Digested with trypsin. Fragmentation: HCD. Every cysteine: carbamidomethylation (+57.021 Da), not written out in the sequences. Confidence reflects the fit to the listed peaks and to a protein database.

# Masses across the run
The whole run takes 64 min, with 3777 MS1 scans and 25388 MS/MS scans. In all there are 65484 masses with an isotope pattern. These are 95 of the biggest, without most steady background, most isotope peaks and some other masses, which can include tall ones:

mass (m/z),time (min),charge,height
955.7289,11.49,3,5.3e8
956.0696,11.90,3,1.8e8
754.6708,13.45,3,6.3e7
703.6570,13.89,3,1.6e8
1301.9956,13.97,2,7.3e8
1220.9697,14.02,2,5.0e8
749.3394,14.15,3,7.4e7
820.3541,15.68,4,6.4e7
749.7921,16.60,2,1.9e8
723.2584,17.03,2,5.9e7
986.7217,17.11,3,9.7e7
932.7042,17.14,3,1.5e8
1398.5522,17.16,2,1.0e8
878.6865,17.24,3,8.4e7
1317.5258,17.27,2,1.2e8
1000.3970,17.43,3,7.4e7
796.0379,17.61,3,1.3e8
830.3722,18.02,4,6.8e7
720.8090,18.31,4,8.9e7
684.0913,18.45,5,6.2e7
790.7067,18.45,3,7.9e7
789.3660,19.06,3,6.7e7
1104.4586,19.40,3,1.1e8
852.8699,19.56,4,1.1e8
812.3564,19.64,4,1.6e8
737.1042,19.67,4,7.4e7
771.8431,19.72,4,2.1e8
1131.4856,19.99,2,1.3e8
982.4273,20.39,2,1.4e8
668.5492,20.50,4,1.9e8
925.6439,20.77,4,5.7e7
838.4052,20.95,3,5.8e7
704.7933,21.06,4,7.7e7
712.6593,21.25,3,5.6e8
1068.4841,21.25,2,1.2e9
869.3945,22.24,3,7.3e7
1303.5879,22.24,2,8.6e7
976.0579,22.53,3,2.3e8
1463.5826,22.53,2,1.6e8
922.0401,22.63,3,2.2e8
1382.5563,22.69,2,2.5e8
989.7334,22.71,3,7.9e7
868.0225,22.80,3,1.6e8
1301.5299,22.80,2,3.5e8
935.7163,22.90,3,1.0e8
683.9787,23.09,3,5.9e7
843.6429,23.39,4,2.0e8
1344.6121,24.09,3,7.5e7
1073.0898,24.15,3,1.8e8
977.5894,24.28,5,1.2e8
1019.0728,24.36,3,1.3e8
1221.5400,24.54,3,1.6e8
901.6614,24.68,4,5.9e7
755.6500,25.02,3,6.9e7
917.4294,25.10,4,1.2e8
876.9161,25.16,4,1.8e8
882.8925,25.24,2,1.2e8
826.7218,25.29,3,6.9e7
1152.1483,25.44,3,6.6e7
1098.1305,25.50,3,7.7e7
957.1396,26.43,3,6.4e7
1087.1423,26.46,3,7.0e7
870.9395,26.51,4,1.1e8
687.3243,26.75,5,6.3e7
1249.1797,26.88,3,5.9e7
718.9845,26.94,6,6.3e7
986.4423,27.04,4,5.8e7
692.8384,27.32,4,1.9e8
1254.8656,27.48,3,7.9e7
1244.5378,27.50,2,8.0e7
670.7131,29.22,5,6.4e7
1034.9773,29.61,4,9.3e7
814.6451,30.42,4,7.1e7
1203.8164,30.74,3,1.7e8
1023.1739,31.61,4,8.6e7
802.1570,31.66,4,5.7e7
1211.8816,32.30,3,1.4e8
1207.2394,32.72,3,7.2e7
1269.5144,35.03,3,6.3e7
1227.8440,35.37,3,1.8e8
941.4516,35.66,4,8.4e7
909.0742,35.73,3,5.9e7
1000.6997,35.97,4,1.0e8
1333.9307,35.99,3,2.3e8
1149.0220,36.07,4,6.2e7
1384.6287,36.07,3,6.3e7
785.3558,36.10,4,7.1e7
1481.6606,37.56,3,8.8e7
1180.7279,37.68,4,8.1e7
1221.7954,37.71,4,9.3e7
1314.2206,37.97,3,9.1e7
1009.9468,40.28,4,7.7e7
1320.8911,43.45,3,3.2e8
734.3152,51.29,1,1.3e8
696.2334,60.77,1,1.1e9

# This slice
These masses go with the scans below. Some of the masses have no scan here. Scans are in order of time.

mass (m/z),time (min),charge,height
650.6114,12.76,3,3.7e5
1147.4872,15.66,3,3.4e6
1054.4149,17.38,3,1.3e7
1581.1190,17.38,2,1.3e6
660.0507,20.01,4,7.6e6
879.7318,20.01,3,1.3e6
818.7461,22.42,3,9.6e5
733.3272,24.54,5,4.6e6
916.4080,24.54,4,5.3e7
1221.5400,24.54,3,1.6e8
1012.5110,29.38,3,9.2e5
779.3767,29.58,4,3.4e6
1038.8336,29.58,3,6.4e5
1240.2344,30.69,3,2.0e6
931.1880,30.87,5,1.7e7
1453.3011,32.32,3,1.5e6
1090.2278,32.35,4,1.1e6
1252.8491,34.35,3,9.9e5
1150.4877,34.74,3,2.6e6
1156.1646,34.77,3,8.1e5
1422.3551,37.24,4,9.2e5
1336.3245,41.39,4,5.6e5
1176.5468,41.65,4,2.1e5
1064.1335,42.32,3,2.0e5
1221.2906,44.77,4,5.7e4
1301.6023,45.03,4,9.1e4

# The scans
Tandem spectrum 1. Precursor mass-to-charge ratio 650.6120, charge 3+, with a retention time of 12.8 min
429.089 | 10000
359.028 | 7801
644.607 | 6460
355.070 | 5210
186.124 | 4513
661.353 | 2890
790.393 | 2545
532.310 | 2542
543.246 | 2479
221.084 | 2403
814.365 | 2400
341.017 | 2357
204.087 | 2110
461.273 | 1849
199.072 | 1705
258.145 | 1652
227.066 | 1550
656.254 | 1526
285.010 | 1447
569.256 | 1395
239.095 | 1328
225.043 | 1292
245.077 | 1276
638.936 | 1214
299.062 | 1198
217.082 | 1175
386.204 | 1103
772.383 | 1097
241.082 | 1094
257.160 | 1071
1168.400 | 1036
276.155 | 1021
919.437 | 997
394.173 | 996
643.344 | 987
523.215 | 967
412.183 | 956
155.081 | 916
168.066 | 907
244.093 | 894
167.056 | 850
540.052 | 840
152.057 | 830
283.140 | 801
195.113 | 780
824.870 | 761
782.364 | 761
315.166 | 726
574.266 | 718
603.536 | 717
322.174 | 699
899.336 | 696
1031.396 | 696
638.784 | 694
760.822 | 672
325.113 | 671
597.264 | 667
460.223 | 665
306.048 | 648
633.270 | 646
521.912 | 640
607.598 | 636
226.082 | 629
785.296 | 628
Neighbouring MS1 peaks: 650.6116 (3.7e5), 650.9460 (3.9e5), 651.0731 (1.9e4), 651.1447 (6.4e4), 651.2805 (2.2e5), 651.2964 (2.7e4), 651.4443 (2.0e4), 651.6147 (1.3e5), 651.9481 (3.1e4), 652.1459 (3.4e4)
Sequence: EDGKEDEGGNEEEAGKEK - 99%
Labelled peaks:
m/z 217.082: a2
m/z 226.082: internal EGG-H2O
m/z 227.066: b2-H2O
m/z 244.093: internal EGG
m/z 245.077: b2
m/z 257.160: internal AGK
m/z 258.145: y2-H2O
m/z 276.155: y2
m/z 315.166: internal GKE
m/z 322.174: y6-H2O^2+
m/z 386.204: internal EAGK
m/z 412.183: b4-H2O
m/z 460.223: y8^2+
m/z 461.273: y4
m/z 532.310: y5
m/z 569.256: y16^3+
m/z 574.266: y11^2+
m/z 607.598: y17^3+
m/z 638.784: y12^2+
m/z 643.344: y6-H2O
m/z 644.607: precursor-H2O^3+
m/z 656.254: b6-H2O
m/z 661.353: y6
m/z 760.822: y14^2+
m/z 772.383: y7-H2O
m/z 785.296: b7-H2O
m/z 790.393: y7
m/z 824.870: y15^2+
m/z 899.336: b9-H2O
m/z 919.437: y8
m/z 1031.396: b10

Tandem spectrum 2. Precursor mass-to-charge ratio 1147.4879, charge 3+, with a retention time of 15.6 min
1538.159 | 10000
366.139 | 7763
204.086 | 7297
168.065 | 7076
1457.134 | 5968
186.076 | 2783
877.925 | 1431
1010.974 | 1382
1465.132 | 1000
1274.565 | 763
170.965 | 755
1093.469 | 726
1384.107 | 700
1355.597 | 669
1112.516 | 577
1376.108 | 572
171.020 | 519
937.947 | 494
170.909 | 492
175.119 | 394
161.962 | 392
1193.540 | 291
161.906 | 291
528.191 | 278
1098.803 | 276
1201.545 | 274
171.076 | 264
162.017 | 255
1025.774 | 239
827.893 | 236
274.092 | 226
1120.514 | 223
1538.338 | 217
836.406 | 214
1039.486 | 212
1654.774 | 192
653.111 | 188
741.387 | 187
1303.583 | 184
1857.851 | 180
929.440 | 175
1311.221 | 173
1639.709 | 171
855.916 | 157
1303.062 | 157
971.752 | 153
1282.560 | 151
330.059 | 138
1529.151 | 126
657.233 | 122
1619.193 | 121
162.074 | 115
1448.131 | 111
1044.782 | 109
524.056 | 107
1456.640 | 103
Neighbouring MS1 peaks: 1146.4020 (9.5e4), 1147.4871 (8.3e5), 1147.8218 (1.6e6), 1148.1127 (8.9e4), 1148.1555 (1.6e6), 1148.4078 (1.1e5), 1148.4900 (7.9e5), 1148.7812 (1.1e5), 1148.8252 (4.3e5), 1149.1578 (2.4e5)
Sequence: unknown

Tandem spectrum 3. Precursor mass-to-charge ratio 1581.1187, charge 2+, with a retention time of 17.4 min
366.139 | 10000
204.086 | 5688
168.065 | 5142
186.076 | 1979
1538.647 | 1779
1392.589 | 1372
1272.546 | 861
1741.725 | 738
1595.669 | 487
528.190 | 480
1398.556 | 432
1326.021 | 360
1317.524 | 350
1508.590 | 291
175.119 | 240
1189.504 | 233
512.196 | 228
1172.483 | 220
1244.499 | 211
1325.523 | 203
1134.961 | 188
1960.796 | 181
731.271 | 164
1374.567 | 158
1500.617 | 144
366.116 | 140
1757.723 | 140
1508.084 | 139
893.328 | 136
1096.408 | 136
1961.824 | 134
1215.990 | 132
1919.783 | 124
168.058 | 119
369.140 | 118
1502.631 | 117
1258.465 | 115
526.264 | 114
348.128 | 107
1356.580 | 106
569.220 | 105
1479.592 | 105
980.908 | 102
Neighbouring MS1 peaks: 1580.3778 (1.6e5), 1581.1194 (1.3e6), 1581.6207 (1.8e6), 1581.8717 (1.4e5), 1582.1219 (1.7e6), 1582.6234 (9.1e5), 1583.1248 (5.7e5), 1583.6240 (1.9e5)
Sequence: EEQYN(HexNAc5Hex5Fuc1)STYR - 90%
Labelled peaks:
m/z 168.065: HexNAc-2H2O oxonium
m/z 175.119: y1
m/z 186.076: HexNAc-H2O oxonium
m/z 204.086: HexNAc oxonium
m/z 366.139: HexHexNAc oxonium
m/z 369.140: b3-H2O
m/z 512.196: HexHexNAcFuc oxonium
m/z 526.264: y4
m/z 528.190: Hex2HexNAc oxonium
m/z 1189.504: Y0
m/z 1392.589: Y1
m/z 1538.647: Y1+Fuc
m/z 1595.669: Y2
m/z 1741.725: Y2+Fuc
m/z 1757.723: Y3
m/z 1919.783: Y4

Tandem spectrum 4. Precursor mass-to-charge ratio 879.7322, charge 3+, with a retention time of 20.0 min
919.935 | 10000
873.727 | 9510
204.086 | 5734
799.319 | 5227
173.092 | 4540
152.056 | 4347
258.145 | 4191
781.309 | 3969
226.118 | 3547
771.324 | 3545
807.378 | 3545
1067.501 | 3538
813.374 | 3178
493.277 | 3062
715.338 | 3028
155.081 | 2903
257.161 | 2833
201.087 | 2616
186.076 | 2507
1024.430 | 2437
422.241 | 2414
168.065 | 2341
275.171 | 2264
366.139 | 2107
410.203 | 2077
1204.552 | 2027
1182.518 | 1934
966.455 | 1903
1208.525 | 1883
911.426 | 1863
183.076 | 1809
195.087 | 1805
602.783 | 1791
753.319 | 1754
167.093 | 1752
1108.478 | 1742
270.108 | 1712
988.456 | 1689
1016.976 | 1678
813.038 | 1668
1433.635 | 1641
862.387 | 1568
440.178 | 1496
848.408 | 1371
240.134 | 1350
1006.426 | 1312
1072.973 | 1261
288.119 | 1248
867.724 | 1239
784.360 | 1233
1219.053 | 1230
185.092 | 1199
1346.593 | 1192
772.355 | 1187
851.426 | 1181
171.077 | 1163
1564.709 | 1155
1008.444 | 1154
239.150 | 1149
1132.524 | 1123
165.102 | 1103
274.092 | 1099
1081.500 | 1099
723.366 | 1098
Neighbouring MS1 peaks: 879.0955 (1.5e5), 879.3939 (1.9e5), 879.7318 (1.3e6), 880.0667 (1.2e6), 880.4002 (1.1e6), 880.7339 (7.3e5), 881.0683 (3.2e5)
Sequence: EASSTEGHPGAPSPQHTDQTEAFQK - 99%
Labelled peaks:
m/z 155.081: internal PG
m/z 167.093: internal GH-CO
m/z 173.092: a2
m/z 183.076: b2-H2O
m/z 185.092: internal PS
m/z 195.087: internal GH
m/z 201.087: b2
m/z 226.118: internal PQ
m/z 257.161: y2-H2O
m/z 258.145: y2-NH3
m/z 270.108: b3-H2O
m/z 275.171: y2
m/z 288.119: b3
m/z 410.203: internal PSPQ
m/z 422.241: y3
m/z 493.277: y4
m/z 602.783: y10^2+
m/z 715.338: y12^2+
m/z 723.366: y6
m/z 771.324: a8
m/z 781.309: b8-H2O
m/z 799.319: b8
m/z 807.378: y14^2+
m/z 813.038: y23^3+
m/z 813.374: y23^3+ 13C
m/z 851.426: y7
m/z 873.727: precursor-H2O^3+
m/z 911.426: y17-NH3^2+
m/z 919.935: y17^2+
m/z 966.455: y8
m/z 988.456: y18^2+
m/z 1006.426: b11-H2O
m/z 1008.444: b20^2+
m/z 1016.976: y19^2+
m/z 1024.430: b11
m/z 1067.501: y9
m/z 1081.500: y20^2+
m/z 1108.478: b22^2+
m/z 1204.552: y10
m/z 1208.525: b13
m/z 1219.053: y23^2+
m/z 1433.635: b15

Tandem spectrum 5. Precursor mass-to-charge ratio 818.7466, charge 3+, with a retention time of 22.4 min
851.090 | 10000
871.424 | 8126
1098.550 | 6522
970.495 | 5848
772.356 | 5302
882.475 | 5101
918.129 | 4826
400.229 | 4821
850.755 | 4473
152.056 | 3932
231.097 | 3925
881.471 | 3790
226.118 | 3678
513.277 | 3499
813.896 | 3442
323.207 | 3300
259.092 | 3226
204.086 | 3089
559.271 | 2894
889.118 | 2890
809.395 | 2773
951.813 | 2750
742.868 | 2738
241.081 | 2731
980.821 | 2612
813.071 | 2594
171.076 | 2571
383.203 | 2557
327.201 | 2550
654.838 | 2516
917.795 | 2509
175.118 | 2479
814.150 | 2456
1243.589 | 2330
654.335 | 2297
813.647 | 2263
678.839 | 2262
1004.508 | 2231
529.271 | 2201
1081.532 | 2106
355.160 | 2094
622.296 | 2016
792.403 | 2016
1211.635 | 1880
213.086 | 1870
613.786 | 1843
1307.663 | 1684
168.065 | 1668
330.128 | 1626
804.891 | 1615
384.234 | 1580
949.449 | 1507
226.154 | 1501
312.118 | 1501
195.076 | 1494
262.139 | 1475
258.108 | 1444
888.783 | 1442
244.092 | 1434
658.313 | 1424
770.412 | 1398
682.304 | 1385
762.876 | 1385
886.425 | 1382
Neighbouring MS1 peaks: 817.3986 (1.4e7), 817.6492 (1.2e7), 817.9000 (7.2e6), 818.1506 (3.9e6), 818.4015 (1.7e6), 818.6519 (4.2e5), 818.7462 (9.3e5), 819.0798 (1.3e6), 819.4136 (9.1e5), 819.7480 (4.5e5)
Sequence: RQVEKEETNEIQVVNEEPQR - 99%
Labelled peaks:
m/z 175.118: y1
m/z 327.201: internal QVV
m/z 355.160: internal EPQ
m/z 383.203: y3-NH3
m/z 384.234: b3
m/z 400.229: y3
m/z 513.277: b4
m/z 529.271: y4
m/z 613.786: b10-NH3^2+
m/z 622.296: b10^2+
m/z 658.313: y5
m/z 678.839: b11^2+
m/z 742.868: b12^2+
m/z 770.412: b6
m/z 772.356: y6
m/z 792.403: b13^2+
m/z 813.071: precursor-NH3^3+
m/z 871.424: y7
m/z 970.495: y8
m/z 1081.532: y9-NH3
m/z 1098.550: y9
m/z 1211.635: y10
m/z 1243.589: b10

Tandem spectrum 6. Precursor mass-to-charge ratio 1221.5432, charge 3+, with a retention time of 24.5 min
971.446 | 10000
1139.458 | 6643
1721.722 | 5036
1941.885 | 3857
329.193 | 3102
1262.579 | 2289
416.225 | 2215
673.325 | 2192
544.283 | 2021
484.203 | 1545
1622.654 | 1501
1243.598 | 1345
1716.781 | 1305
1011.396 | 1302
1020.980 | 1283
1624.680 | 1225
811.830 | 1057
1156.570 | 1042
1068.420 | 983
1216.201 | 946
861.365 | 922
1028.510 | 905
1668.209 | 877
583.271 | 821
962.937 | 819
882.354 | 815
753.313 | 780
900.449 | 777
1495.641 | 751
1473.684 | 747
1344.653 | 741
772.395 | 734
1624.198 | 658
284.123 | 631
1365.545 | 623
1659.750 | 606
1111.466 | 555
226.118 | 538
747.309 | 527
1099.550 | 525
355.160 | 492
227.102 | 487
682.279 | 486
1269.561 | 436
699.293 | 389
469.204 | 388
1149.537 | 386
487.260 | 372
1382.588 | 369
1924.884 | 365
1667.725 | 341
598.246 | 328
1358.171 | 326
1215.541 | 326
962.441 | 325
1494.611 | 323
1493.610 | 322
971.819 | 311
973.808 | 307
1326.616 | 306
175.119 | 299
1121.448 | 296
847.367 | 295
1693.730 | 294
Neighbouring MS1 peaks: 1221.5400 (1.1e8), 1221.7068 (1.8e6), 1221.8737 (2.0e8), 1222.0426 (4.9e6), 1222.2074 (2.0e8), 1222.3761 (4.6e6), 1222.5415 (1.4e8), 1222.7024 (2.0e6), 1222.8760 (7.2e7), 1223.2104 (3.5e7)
Sequence: GAHGETEAEEGAPEGAEVPQGGEETSGAQQVEGASPGR - 99%
Labelled peaks:
m/z 175.119: y1
m/z 226.118: internal PQ
m/z 227.102: internal PE
m/z 284.123: internal PEG
m/z 329.193: y3
m/z 355.160: internal EGAP
m/z 416.225: y4
m/z 469.204: internal PQGGE
m/z 484.203: internal PEGAE
m/z 487.260: y5
m/z 544.283: y6
m/z 583.271: internal PEGAEV
m/z 598.246: internal PQGGEE
m/z 673.325: y7
m/z 682.279: b7
m/z 747.309: b16^2+
m/z 753.313: b8
m/z 772.395: y8
m/z 811.830: b17^2+
m/z 861.365: b18^2+
m/z 882.354: b9
m/z 900.449: y9
m/z 962.441: y20-H2O^2+
m/z 962.937: y20-NH3^2+
m/z 971.446: y20^2+
m/z 1011.396: b10
m/z 1020.980: y21^2+
m/z 1028.510: y10
m/z 1068.420: b11
m/z 1099.550: y11
m/z 1111.466: a12
m/z 1121.448: b12-H2O
m/z 1139.458: b12
m/z 1149.537: y24^2+
m/z 1156.570: y12
m/z 1215.541: precursor-H2O^3+
m/z 1243.598: y13
m/z 1262.579: y26^2+
m/z 1326.616: y28^2+
m/z 1344.653: y14
m/z 1365.545: b14
m/z 1473.684: y15
m/z 1493.610: b16
m/z 1494.611: b16 13C
m/z 1495.641: b31^2+
m/z 1622.654: b17
m/z 1624.198: b34^2+
m/z 1659.750: y17
m/z 1667.725: b35^2+
m/z 1693.730: a18
m/z 1716.781: y18
m/z 1721.722: b18
m/z 1941.885: y20

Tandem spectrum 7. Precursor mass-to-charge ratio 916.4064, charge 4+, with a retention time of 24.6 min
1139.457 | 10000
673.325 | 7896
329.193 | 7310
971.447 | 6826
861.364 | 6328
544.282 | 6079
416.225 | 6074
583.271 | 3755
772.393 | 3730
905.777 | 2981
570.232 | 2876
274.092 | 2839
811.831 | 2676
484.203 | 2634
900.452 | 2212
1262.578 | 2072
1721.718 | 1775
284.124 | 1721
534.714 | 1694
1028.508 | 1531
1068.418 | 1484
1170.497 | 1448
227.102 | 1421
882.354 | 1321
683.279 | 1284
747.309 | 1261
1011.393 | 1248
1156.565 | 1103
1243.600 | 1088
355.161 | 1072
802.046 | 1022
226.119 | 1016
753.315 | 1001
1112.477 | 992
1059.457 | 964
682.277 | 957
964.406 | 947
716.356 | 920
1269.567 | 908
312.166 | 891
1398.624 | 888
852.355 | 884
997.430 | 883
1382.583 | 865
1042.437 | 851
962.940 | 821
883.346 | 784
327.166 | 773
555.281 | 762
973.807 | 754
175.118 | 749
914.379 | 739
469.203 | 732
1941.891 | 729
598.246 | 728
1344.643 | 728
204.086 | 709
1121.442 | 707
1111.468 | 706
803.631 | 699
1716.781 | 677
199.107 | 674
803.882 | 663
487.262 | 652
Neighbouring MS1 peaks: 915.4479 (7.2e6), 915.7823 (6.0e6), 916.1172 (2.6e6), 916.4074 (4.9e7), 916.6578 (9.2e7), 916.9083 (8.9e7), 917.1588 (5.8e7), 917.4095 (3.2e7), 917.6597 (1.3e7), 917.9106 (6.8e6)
The same neutral mass as scan 6, at another charge and at about the same time. Shared peaks include that scan's y10, y12, y13, y14, y18, y20, y20^2+ and y26^2+.
Sequence: GAHGETEAEEGAPEGAEVPQGGEETSGAQQVEGASPGR - 99%
Labelled peaks:
m/z 175.118: y1
m/z 199.107: internal PE-CO
m/z 226.119: internal PQ
m/z 227.102: internal PE
m/z 284.124: internal PEG
m/z 312.166: y3-NH3
m/z 329.193: y3
m/z 355.161: internal EGAP
m/z 416.225: y4
m/z 469.203: internal PQGGE
m/z 484.203: internal PEGAE
m/z 487.262: y5
m/z 534.714: b11^2+
m/z 544.282: y6
m/z 570.232: b12^2+
m/z 583.271: internal PEGAEV
m/z 598.246: internal PQGGEE
m/z 673.325: y7
m/z 682.277: b7
m/z 683.279: b14^2+
m/z 747.309: b16^2+
m/z 753.315: b8
m/z 772.393: y8
m/z 811.831: b17^2+
m/z 852.355: b18-H2O^2+
m/z 861.364: b18^2+
m/z 882.354: b9
m/z 900.452: y9
m/z 962.940: y20-NH3^2+
m/z 971.447: y20^2+
m/z 1011.393: b10
m/z 1028.508: y10
m/z 1068.418: b11
m/z 1111.468: a12
m/z 1121.442: b12-H2O
m/z 1139.457: b12
m/z 1156.565: y12
m/z 1243.600: y13
m/z 1262.578: y26^2+
m/z 1344.643: y14
m/z 1716.781: y18
m/z 1721.718: b18
m/z 1941.891: y20

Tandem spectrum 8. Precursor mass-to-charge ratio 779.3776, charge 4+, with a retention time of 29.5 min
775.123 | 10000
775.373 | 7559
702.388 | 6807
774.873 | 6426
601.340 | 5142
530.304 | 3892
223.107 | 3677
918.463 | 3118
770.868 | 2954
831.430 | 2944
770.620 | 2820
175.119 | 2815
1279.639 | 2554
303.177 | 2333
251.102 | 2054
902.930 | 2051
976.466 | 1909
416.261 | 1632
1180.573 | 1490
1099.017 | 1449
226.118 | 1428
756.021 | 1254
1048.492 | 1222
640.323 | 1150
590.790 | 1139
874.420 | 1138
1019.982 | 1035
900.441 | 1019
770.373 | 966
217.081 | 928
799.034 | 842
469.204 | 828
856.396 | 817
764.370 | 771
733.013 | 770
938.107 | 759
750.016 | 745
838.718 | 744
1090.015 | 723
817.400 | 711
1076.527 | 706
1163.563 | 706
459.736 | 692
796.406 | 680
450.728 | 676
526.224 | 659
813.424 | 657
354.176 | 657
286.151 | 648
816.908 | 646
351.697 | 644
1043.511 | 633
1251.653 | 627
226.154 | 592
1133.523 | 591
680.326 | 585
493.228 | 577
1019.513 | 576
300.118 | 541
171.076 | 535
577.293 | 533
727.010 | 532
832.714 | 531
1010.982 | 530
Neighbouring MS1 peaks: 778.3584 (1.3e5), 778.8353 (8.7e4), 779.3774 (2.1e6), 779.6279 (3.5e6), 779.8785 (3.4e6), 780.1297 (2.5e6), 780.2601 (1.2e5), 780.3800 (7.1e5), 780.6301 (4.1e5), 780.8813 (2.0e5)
Sequence: SYIEVSHGLGHVPQQN(deam)GFSGTSETANIQR - 90%
Labelled peaks:
m/z 175.119: y1
m/z 217.081: internal SE
m/z 223.107: a2
m/z 226.118: internal PQ
m/z 251.102: b2
m/z 286.151: y2-NH3
m/z 303.177: y2
m/z 351.697: y6^2+
m/z 354.176: internal PQQ
m/z 416.261: y3
m/z 450.728: y8-H2O^2+
m/z 459.736: y8^2+
m/z 469.204: internal PQQN(deam)
m/z 493.228: b4
m/z 526.224: internal PQQN(deam)G
m/z 530.304: y4
m/z 590.790: b11^2+
m/z 601.340: y5
m/z 640.323: b12^2+
m/z 680.326: b19^3+
m/z 702.388: y6
m/z 733.013: b21^3+
m/z 774.873: precursor-H2O^4+
m/z 775.123: precursor-NH3^4+
m/z 775.373: precursor-NH3^4+ 13C
m/z 813.424: y7-H2O
m/z 816.908: b15^2+
m/z 831.430: y7
m/z 838.718: b24^3+
m/z 874.420: b16^2+
m/z 902.930: b17^2+
m/z 918.463: y8
m/z 938.107: b27^3+
m/z 976.466: b18^2+
m/z 1010.982: b19-H2O^2+
m/z 1019.513: y9
m/z 1019.982: b19^2+
m/z 1043.511: b10
m/z 1048.492: b20^2+
m/z 1076.527: y10
m/z 1090.015: b21-H2O^2+
m/z 1099.017: b21^2+
m/z 1133.523: b22-H2O^2+
m/z 1163.563: y11
m/z 1180.573: b11
m/z 1279.639: b12

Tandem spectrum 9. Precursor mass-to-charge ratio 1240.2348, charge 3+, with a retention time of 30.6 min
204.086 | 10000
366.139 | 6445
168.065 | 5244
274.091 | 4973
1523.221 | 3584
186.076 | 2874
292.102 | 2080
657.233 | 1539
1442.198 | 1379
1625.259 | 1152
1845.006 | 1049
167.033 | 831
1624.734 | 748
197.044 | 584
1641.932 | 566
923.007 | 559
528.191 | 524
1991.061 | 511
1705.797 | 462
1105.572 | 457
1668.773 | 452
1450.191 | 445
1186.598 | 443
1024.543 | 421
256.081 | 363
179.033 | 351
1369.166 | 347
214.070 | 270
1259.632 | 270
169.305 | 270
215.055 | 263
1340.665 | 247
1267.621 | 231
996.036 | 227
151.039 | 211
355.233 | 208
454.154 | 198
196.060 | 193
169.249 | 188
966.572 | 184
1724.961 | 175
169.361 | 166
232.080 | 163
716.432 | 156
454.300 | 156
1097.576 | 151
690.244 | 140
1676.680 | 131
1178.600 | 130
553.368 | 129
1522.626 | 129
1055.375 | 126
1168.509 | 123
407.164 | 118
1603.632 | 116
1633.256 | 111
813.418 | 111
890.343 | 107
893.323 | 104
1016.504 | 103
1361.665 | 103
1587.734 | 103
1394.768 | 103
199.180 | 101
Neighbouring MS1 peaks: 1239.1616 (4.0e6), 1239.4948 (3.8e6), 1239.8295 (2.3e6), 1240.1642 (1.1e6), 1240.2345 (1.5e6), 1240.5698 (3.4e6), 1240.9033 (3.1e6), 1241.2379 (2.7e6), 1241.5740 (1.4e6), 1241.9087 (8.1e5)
Sequence: LLQVVYLHSNNITK with an N-glycan of about 2077 Da, composition not settled - 90%
Labelled peaks:
m/z 168.065: HexNAc-2H2O oxonium
m/z 186.076: HexNAc-H2O oxonium
m/z 199.180: a2
m/z 204.086: HexNAc oxonium
m/z 355.233: b3
m/z 366.139: HexHexNAc oxonium
m/z 454.300: b4
m/z 528.191: Hex2HexNAc oxonium
m/z 553.368: b5
m/z 716.432: b6
m/z 813.418: y7
m/z 923.007: Y1^2+
m/z 966.572: b8
m/z 996.036: Y1+Fuc^2+
m/z 1024.543: Y2^2+
m/z 1097.576: Y2+Fuc^2+
m/z 1105.572: Y3^2+
m/z 1186.598: Y4^2+
m/z 1267.621: Y5^2+
m/z 1394.768: b12
m/z 1641.932: Y0
m/z 1845.006: Y1
m/z 1991.061: Y1+Fuc

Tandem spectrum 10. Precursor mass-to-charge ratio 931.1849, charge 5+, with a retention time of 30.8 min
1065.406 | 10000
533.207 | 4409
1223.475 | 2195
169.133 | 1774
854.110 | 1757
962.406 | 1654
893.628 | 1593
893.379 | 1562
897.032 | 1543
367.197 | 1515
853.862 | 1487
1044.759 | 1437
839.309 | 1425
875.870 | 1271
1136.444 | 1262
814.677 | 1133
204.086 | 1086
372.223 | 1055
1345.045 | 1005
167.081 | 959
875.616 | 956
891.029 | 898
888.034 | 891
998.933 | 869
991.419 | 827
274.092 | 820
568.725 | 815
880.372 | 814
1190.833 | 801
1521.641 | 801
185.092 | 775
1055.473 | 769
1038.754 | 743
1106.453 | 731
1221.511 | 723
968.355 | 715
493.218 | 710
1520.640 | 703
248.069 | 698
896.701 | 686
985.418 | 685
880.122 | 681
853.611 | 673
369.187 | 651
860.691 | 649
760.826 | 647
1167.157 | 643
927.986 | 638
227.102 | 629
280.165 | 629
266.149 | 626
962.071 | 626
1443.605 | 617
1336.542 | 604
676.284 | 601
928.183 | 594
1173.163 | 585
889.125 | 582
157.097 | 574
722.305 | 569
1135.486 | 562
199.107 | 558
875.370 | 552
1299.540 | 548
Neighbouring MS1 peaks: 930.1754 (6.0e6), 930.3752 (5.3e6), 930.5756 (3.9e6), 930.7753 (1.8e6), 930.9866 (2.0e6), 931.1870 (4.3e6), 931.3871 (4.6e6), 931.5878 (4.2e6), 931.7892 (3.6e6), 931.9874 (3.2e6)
Sequence: RPDFCPLQ(deam)CPAHSHYELCGDSCPVSCPSLSAPEGCESACR - 75%; else other - 25%
Labelled peaks:
m/z 157.097: internal PS-CO
m/z 167.081: internal PS-H2O
m/z 185.092: internal PS
m/z 199.107: internal PE-CO
m/z 227.102: internal PE
m/z 248.069: internal SC
m/z 369.187: b3
m/z 493.218: y4
m/z 533.207: y9^2+
m/z 568.725: y10^2+
m/z 676.284: b5
m/z 760.826: y14^2+
m/z 814.677: b20^3+
m/z 839.309: y7
m/z 875.370: y16-H2O^2+
m/z 897.032: b22^3+
m/z 962.406: b24^3+
m/z 968.355: y8
m/z 991.419: b25^3+
m/z 998.933: b16^2+
m/z 1044.759: b26^3+
m/z 1055.473: b17^2+
m/z 1065.406: y9
m/z 1135.486: b18^2+
m/z 1136.444: y10
m/z 1221.511: b20^2+
m/z 1223.475: y11
m/z 1336.542: y12
m/z 1345.045: b22^2+
m/z 1520.640: y14
m/z 1521.641: y14 13C

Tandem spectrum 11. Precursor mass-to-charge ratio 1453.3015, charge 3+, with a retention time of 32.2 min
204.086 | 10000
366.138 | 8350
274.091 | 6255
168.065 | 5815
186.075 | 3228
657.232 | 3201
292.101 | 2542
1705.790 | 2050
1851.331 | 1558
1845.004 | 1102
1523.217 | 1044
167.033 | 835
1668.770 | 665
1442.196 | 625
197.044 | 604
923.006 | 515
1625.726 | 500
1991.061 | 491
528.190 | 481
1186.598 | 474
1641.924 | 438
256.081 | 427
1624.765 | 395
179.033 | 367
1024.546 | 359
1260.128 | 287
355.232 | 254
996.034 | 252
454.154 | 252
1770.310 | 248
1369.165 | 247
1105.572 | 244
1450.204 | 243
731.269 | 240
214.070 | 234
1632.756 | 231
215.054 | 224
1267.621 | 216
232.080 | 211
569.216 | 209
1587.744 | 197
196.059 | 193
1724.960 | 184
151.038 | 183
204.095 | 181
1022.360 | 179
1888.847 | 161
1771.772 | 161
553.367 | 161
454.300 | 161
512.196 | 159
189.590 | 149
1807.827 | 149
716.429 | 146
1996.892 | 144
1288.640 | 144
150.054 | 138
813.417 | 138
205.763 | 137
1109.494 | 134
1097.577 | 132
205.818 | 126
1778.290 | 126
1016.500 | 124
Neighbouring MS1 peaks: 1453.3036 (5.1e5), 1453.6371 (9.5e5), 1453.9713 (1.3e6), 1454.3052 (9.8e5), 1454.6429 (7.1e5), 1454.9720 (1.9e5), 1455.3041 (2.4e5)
Sequence: LLQVVYLHSNN(HexNAc5Hex6Fuc1NeuAc2)ITK - 90%
Labelled peaks:
m/z 168.065: HexNAc-2H2O oxonium
m/z 186.075: HexNAc-H2O oxonium
m/z 204.086: HexNAc oxonium
m/z 274.091: NeuAc-H2O oxonium
m/z 292.101: NeuAc oxonium
m/z 355.232: b3
m/z 366.138: HexHexNAc oxonium
m/z 454.300: b4
m/z 512.196: HexHexNAcFuc oxonium
m/z 528.190: Hex2HexNAc oxonium
m/z 553.367: b5
m/z 657.232: HexHexNAcNeuAc oxonium
m/z 716.429: b6
m/z 813.417: y7
m/z 923.006: Y1^2+
m/z 996.034: Y1+Fuc^2+
m/z 1024.546: Y2^2+
m/z 1097.577: Y2+Fuc^2+
m/z 1105.572: Y3^2+
m/z 1186.598: Y4^2+
m/z 1267.621: Y5^2+
m/z 1641.924: Y0
m/z 1845.004: Y1
m/z 1991.061: Y1+Fuc

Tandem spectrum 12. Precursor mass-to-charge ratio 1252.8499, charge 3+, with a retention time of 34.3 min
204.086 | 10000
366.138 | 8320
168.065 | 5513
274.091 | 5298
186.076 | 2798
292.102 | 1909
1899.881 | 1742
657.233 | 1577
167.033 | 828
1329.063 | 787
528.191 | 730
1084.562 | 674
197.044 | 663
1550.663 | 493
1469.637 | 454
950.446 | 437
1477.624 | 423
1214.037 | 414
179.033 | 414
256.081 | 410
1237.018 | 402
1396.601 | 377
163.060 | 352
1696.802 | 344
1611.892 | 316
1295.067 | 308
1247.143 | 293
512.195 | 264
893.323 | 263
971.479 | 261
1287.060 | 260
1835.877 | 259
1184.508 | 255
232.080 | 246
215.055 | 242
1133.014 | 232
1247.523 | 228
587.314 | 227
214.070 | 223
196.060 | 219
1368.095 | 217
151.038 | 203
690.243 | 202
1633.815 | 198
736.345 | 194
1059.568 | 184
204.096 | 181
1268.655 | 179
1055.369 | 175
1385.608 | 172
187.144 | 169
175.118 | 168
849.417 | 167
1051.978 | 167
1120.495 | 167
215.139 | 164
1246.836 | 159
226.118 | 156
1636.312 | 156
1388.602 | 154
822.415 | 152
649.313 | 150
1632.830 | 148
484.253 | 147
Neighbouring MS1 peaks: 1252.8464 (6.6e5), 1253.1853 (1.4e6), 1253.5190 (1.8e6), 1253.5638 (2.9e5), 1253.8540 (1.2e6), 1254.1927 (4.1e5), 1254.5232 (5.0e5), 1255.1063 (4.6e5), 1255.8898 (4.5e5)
Sequence: TLLN(HexNAc4Hex5Fuc1NeuAc1)ASCDNMLM(ox)GIK - 90%
Labelled peaks:
m/z 168.065: HexNAc-2H2O oxonium
m/z 186.076: HexNAc-H2O oxonium
m/z 187.144: a2
m/z 204.086: HexNAc oxonium
m/z 215.139: b2
m/z 274.091: NeuAc-H2O oxonium
m/z 292.102: NeuAc oxonium
m/z 366.138: HexHexNAc oxonium
m/z 512.195: HexHexNAcFuc oxonium
m/z 528.191: Hex2HexNAc oxonium
m/z 657.233: HexHexNAcNeuAc oxonium
m/z 822.415: y7
m/z 950.446: Y1^2+
m/z 1051.978: Y2^2+
m/z 1120.495: b10
m/z 1133.014: Y3^2+
m/z 1184.508: y10
m/z 1214.037: Y4^2+
m/z 1295.067: Y5^2+
m/z 1696.802: Y0
m/z 1899.881: Y1

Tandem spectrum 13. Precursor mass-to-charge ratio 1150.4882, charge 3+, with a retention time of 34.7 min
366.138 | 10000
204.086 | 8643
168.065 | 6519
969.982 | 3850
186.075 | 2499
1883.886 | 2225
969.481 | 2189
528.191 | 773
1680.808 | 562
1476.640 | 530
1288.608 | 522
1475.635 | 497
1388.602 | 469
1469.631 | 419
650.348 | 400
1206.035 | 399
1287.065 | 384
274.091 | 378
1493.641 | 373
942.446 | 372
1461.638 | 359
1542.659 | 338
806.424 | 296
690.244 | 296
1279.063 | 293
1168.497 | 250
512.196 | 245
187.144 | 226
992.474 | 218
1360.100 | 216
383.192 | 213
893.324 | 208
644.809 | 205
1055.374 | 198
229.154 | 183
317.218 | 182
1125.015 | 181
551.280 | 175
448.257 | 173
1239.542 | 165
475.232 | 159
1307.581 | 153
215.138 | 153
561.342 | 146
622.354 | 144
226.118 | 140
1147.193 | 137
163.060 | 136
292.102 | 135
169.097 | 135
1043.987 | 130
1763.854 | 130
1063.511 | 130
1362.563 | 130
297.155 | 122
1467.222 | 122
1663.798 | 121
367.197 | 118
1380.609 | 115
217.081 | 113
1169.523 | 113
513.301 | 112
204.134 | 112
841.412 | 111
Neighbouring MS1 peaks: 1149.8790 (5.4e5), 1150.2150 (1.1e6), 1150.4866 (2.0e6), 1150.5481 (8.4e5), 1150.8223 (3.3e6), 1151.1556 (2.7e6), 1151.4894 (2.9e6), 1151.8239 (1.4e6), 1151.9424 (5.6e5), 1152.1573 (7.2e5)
Sequence: TLLNASCDNMLMGIK carrying about 1769 Da of N-glycan of unsettled composition - 90%
Labelled peaks:
m/z 168.065: HexNAc-2H2O oxonium
m/z 186.075: HexNAc-H2O oxonium
m/z 187.144: a2
m/z 204.086: HexNAc oxonium
m/z 215.138: b2
m/z 317.218: y3
m/z 366.138: HexHexNAc oxonium
m/z 448.257: y4
m/z 512.196: HexHexNAcFuc oxonium
m/z 513.301: b5
m/z 528.191: Hex2HexNAc oxonium
m/z 561.342: y5
m/z 806.424: y7
m/z 942.446: Y1^2+
m/z 1043.987: Y2^2+
m/z 1125.015: Y3^2+
m/z 1206.035: Y4^2+
m/z 1239.542: y11
m/z 1287.065: Y5^2+
m/z 1680.808: Y0
m/z 1883.886: Y1

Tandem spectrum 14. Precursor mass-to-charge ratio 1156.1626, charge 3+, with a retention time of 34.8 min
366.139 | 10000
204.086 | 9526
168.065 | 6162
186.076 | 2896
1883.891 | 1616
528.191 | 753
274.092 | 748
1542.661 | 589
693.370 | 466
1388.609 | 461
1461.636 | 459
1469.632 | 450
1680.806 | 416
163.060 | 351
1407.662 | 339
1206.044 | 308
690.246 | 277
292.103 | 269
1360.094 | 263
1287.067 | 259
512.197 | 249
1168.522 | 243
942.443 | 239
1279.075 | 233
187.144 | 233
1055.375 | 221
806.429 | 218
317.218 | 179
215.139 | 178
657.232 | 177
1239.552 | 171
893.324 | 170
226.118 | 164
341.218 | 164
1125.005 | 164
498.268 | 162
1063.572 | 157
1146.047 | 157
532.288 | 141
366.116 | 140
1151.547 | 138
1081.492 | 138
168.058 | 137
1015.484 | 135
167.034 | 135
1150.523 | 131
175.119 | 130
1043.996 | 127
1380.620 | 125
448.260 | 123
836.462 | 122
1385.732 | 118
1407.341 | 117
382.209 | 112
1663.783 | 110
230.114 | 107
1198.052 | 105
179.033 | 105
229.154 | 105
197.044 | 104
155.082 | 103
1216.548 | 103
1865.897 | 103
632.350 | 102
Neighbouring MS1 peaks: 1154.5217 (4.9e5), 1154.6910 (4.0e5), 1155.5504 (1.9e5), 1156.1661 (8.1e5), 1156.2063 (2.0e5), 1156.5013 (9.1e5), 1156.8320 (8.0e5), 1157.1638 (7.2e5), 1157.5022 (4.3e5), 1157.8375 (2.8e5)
Sequence: TLLNASCDNMLMGIK with an N-glycan of about 1785 Da, composition not settled, taking the precursor as the M+1 isotope peak - 90%
Labelled peaks:
m/z 168.065: HexNAc-2H2O oxonium
m/z 186.076: HexNAc-H2O oxonium
m/z 187.144: a2
m/z 204.086: HexNAc oxonium
m/z 215.139: b2
m/z 317.218: y3
m/z 341.218: internal LLN
m/z 366.139: HexHexNAc oxonium
m/z 448.260: y4
m/z 528.191: Hex2HexNAc oxonium
m/z 806.429: y7
m/z 942.443: Y1^2+
m/z 1043.996: Y2^2+
m/z 1081.492: y9
m/z 1125.005: Y3^2+
m/z 1150.523: y10-H2O
m/z 1168.522: y10
m/z 1206.044: Y4^2+
m/z 1216.548: b11-NH3
m/z 1239.552: y11
m/z 1287.067: Y5^2+
m/z 1680.806: Y0
m/z 1883.891: Y1

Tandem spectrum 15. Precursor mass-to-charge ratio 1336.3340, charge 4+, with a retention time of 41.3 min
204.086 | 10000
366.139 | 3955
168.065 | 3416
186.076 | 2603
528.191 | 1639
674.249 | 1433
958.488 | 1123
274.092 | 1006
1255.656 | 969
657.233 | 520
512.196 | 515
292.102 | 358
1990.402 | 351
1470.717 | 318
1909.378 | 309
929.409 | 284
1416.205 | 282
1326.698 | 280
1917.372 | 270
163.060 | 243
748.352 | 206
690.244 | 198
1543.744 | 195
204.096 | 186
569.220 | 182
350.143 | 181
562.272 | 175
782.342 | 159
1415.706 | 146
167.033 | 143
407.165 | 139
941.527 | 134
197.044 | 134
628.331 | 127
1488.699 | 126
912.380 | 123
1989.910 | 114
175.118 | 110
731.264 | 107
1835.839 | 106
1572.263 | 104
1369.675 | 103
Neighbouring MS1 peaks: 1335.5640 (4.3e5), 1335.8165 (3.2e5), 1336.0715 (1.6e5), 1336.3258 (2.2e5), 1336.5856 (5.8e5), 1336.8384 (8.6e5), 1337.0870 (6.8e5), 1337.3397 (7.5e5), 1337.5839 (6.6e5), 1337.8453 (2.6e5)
Sequence: NPNNDQVFPNGTLAPSIPIWGGSWR carrying about 2604 Da of N-glycan of unsettled composition, taking the precursor as the M+1 isotope peak - 90%
Labelled peaks:
m/z 168.065: HexNAc-2H2O oxonium
m/z 175.118: y1
m/z 186.076: HexNAc-H2O oxonium
m/z 204.086: HexNAc oxonium
m/z 366.139: HexHexNAc oxonium
m/z 512.196: HexHexNAcFuc oxonium
m/z 528.191: Hex2HexNAc oxonium
m/z 562.272: y5
m/z 628.331: y11^2+
m/z 748.352: y6
m/z 782.342: b7
m/z 912.380: b8-NH3
m/z 929.409: b8
m/z 958.488: y8
m/z 1255.656: y11
m/z 1326.698: y12
m/z 1470.717: Y1^2+
m/z 1543.744: Y1+Fuc^2+
m/z 1572.263: Y2^2+

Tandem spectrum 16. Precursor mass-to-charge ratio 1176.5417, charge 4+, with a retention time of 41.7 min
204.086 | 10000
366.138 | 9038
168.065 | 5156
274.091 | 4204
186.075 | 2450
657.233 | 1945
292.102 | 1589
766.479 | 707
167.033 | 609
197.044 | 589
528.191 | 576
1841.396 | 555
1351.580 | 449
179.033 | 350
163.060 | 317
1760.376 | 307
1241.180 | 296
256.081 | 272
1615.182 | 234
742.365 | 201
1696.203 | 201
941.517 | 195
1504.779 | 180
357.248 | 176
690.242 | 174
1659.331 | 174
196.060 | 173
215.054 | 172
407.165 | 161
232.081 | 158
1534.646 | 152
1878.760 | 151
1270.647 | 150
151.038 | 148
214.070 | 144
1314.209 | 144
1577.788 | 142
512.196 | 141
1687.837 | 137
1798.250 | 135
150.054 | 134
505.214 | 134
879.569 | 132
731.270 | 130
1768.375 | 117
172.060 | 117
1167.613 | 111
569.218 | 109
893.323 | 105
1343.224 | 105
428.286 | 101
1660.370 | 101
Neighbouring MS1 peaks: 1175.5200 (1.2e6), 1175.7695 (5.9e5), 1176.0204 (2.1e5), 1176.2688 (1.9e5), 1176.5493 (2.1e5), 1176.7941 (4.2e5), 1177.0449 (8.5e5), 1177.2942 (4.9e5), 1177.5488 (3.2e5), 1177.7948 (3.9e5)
Sequence: IYSN(HexNAc5Hex6Fuc1NeuAc1)HSALESLALIPLQAPLK - 90%
Labelled peaks:
m/z 168.065: HexNAc-2H2O oxonium
m/z 186.075: HexNAc-H2O oxonium
m/z 204.086: HexNAc oxonium
m/z 274.091: NeuAc-H2O oxonium
m/z 292.102: NeuAc oxonium
m/z 357.248: y3
m/z 366.138: HexHexNAc oxonium
m/z 428.286: y4
m/z 512.196: HexHexNAcFuc oxonium
m/z 528.191: Hex2HexNAc oxonium
m/z 657.233: HexHexNAcNeuAc oxonium
m/z 766.479: y7
m/z 879.569: y8
m/z 1241.180: Y1^2+
m/z 1314.209: Y1+Fuc^2+
m/z 1504.779: Y4^2+

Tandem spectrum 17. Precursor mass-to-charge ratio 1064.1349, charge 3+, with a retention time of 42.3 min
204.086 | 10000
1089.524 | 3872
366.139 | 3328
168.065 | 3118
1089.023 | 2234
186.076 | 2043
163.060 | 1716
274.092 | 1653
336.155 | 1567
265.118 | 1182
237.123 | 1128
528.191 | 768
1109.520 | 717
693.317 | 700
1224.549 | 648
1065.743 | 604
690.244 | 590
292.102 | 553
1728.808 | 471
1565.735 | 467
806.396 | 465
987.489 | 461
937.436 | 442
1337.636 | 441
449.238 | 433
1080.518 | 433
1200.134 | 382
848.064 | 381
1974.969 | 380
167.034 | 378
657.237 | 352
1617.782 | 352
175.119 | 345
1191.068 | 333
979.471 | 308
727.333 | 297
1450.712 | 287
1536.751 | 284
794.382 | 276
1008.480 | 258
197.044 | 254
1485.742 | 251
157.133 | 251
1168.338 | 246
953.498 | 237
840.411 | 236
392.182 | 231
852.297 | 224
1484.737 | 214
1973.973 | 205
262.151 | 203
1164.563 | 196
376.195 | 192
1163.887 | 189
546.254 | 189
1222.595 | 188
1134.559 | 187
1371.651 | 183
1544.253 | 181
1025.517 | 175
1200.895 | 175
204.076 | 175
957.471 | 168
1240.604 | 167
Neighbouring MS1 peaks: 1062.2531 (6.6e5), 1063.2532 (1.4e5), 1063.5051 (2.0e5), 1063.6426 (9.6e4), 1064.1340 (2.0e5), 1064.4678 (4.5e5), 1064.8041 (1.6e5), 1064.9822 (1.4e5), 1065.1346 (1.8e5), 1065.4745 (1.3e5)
Sequence: TYAIYDLLDTAMINNSR carrying about 1216 Da of N-glycan of unsettled composition - 90%
Labelled peaks:
m/z 168.065: HexNAc-2H2O oxonium
m/z 175.119: y1
m/z 186.076: HexNAc-H2O oxonium
m/z 204.086: HexNAc oxonium
m/z 237.123: a2
m/z 262.151: y2
m/z 265.118: b2
m/z 336.155: b3
m/z 366.139: HexHexNAc oxonium
m/z 376.195: y3
m/z 392.182: internal IYD
m/z 449.238: b4
m/z 528.191: Hex2HexNAc oxonium
m/z 727.333: b6
m/z 840.411: b7
m/z 848.064: Y3^3+
m/z 953.498: b8
m/z 987.489: Y0^2+
m/z 1089.023: Y1^2+
m/z 1089.524: Y1^2+ 13C
m/z 1134.559: y10
m/z 1222.595: b11-H2O
m/z 1240.604: b11
m/z 1371.651: b12
m/z 1484.737: b13
m/z 1485.742: b13 13C
m/z 1973.973: Y0
m/z 1974.969: Y0 13C

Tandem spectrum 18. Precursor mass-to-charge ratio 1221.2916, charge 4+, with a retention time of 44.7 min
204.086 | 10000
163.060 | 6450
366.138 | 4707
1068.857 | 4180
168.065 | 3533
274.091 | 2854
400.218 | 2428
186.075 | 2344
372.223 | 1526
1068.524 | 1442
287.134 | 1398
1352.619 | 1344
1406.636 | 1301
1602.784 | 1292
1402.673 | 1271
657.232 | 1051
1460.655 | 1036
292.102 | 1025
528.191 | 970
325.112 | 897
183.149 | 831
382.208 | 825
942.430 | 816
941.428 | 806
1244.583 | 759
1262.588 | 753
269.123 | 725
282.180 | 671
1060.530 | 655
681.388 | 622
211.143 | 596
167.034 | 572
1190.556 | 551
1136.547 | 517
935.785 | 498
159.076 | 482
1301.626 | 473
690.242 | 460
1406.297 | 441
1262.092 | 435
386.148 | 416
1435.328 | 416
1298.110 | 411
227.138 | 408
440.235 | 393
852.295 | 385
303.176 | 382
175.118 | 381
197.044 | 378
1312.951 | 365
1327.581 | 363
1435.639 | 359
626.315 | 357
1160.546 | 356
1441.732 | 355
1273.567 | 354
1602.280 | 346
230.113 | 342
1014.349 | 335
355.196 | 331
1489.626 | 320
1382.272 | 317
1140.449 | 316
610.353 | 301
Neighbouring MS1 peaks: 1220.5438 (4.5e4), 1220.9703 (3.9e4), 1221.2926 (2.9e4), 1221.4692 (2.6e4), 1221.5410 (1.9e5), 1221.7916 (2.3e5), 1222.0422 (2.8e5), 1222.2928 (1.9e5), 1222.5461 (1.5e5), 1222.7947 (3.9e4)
Sequence: none found

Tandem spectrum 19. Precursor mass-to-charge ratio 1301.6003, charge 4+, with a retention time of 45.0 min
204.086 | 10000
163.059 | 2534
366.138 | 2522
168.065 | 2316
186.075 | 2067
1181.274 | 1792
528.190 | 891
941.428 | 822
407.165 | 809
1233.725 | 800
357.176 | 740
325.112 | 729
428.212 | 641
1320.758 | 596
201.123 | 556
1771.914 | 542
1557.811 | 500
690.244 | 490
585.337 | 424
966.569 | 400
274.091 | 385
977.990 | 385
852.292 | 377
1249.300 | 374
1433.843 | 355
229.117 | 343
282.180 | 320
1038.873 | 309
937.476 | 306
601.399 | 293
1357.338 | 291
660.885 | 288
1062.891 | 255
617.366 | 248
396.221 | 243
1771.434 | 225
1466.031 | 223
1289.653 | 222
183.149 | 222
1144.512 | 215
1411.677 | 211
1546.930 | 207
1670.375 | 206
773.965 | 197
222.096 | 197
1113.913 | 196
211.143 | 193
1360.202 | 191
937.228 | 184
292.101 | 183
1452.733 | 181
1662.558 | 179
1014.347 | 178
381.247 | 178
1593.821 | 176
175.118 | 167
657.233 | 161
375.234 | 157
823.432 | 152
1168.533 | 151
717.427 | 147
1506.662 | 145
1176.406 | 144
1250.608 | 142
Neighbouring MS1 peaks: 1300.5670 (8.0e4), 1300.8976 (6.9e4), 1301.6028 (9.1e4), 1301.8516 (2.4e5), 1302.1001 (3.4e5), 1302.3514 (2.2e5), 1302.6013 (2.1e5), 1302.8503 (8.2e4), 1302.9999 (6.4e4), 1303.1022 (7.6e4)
Sequence: no reliable match

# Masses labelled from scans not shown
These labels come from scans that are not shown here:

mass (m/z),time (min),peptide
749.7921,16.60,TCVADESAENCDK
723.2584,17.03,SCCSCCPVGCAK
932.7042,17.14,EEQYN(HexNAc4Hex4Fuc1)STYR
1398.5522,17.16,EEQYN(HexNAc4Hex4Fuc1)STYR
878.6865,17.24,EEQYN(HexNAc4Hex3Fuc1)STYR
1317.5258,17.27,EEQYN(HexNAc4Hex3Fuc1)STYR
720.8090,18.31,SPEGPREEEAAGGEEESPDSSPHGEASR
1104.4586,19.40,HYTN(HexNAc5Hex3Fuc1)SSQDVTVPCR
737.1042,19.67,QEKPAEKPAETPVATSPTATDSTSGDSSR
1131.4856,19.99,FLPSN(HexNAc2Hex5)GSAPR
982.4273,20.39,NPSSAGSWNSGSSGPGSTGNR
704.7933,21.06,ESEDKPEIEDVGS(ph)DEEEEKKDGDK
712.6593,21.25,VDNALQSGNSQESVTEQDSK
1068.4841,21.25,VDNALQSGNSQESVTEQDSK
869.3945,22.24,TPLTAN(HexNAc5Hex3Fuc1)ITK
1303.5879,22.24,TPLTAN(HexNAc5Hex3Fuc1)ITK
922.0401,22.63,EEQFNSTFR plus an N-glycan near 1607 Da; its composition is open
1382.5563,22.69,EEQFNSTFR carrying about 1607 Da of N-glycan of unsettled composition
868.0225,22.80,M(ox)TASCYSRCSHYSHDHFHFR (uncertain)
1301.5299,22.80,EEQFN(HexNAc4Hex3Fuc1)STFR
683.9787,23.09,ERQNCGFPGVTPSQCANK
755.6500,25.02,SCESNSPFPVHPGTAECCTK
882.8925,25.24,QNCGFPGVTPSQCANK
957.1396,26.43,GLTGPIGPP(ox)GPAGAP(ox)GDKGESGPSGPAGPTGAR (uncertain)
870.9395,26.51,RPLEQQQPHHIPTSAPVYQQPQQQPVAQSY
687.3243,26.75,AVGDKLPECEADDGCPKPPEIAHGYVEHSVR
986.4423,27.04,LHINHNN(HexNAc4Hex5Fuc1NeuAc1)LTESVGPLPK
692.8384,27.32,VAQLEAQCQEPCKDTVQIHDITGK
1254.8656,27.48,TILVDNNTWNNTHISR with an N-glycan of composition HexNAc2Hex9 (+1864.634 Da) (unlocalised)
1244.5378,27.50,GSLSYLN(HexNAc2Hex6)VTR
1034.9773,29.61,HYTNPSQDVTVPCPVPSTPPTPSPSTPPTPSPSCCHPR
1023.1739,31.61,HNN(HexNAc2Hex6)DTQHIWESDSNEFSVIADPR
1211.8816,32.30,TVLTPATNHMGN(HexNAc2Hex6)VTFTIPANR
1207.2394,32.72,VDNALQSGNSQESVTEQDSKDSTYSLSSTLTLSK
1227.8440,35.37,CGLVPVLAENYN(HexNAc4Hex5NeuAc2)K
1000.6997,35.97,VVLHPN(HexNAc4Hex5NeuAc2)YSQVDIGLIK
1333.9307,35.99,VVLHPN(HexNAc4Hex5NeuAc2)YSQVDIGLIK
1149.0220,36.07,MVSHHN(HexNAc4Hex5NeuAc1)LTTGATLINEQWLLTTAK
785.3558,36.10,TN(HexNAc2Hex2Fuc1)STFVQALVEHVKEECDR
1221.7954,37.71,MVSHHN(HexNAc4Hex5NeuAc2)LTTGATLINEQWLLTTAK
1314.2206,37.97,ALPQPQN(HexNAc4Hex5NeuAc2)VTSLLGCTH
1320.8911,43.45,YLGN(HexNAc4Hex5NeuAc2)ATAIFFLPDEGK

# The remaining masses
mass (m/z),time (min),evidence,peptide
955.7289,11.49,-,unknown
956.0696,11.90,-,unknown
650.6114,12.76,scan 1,EDGKEDEGGNEEEAGKEK
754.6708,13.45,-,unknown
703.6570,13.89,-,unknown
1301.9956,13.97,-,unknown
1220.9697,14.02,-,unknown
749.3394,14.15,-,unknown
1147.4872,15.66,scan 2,unknown
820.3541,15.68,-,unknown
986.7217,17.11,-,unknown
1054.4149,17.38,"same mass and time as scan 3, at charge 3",EEQYN(HexNAc5Hex5Fuc1)STYR
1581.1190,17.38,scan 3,EEQYN(HexNAc5Hex5Fuc1)STYR
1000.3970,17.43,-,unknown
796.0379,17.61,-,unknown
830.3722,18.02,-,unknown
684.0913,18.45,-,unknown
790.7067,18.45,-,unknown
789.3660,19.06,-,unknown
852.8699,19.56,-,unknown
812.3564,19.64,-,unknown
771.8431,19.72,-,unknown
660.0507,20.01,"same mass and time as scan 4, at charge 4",EASSTEGHPGAPSPQHTDQTEAFQK
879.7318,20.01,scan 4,EASSTEGHPGAPSPQHTDQTEAFQK
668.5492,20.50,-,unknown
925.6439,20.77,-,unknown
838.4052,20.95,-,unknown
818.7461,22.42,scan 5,RQVEKEETNEIQVVNEEPQR
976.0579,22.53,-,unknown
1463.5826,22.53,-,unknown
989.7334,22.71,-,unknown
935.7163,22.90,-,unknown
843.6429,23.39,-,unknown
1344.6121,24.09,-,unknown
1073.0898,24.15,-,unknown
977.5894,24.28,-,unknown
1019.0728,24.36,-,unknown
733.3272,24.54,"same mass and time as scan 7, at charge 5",GAHGETEAEEGAPEGAEVPQGGEETSGAQQVEGASPGR
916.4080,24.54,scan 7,GAHGETEAEEGAPEGAEVPQGGEETSGAQQVEGASPGR
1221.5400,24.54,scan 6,GAHGETEAEEGAPEGAEVPQGGEETSGAQQVEGASPGR
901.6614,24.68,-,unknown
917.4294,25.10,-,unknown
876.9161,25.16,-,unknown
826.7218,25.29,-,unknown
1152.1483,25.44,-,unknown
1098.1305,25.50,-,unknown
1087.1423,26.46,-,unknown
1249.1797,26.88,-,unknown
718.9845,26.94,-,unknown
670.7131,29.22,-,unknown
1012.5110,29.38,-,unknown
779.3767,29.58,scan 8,SYIEVSHGLGHVPQQN(deam)GFSGTSETANIQR
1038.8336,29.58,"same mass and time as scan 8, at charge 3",SYIEVSHGLGHVPQQN(deam)GFSGTSETANIQR
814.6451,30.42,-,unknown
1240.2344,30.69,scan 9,"LLQVVYLHSNNITK with an N-glycan of about 2077 Da, composition not settled"
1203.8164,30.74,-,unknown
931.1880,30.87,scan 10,RPDFCPLQ(deam)CPAHSHYELCGDSCPVSCPSLSAPEGCESACR (uncertain)
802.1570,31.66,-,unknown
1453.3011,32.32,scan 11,LLQVVYLHSNN(HexNAc5Hex6Fuc1NeuAc2)ITK
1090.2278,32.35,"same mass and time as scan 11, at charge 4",LLQVVYLHSNN(HexNAc5Hex6Fuc1NeuAc2)ITK
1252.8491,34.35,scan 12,TLLN(HexNAc4Hex5Fuc1NeuAc1)ASCDNMLM(ox)GIK
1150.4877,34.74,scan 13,"TLLNASCDNMLMGIK with an N-glycan of about 1769 Da, composition not settled"
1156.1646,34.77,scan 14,"TLLNASCDNMLMGIK with an N-glycan of about 1785 Da, composition not settled, taking the precursor as the M+1 isotope peak"
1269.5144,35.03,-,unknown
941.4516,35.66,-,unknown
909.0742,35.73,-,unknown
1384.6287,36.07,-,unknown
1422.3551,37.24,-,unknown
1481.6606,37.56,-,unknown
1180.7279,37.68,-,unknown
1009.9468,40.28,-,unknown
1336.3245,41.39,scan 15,"NPNNDQVFPNGTLAPSIPIWGGSWR plus an N-glycan near 2604 Da; its composition is open, taking the precursor as the M+1 isotope peak"
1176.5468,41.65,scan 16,IYSN(HexNAc5Hex6Fuc1NeuAc1)HSALESLALIPLQAPLK
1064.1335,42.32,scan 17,TYAIYDLLDTAMINNSR carrying about 1216 Da of N-glycan of unsettled composition
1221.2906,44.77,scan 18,unknown
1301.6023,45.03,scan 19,unknown
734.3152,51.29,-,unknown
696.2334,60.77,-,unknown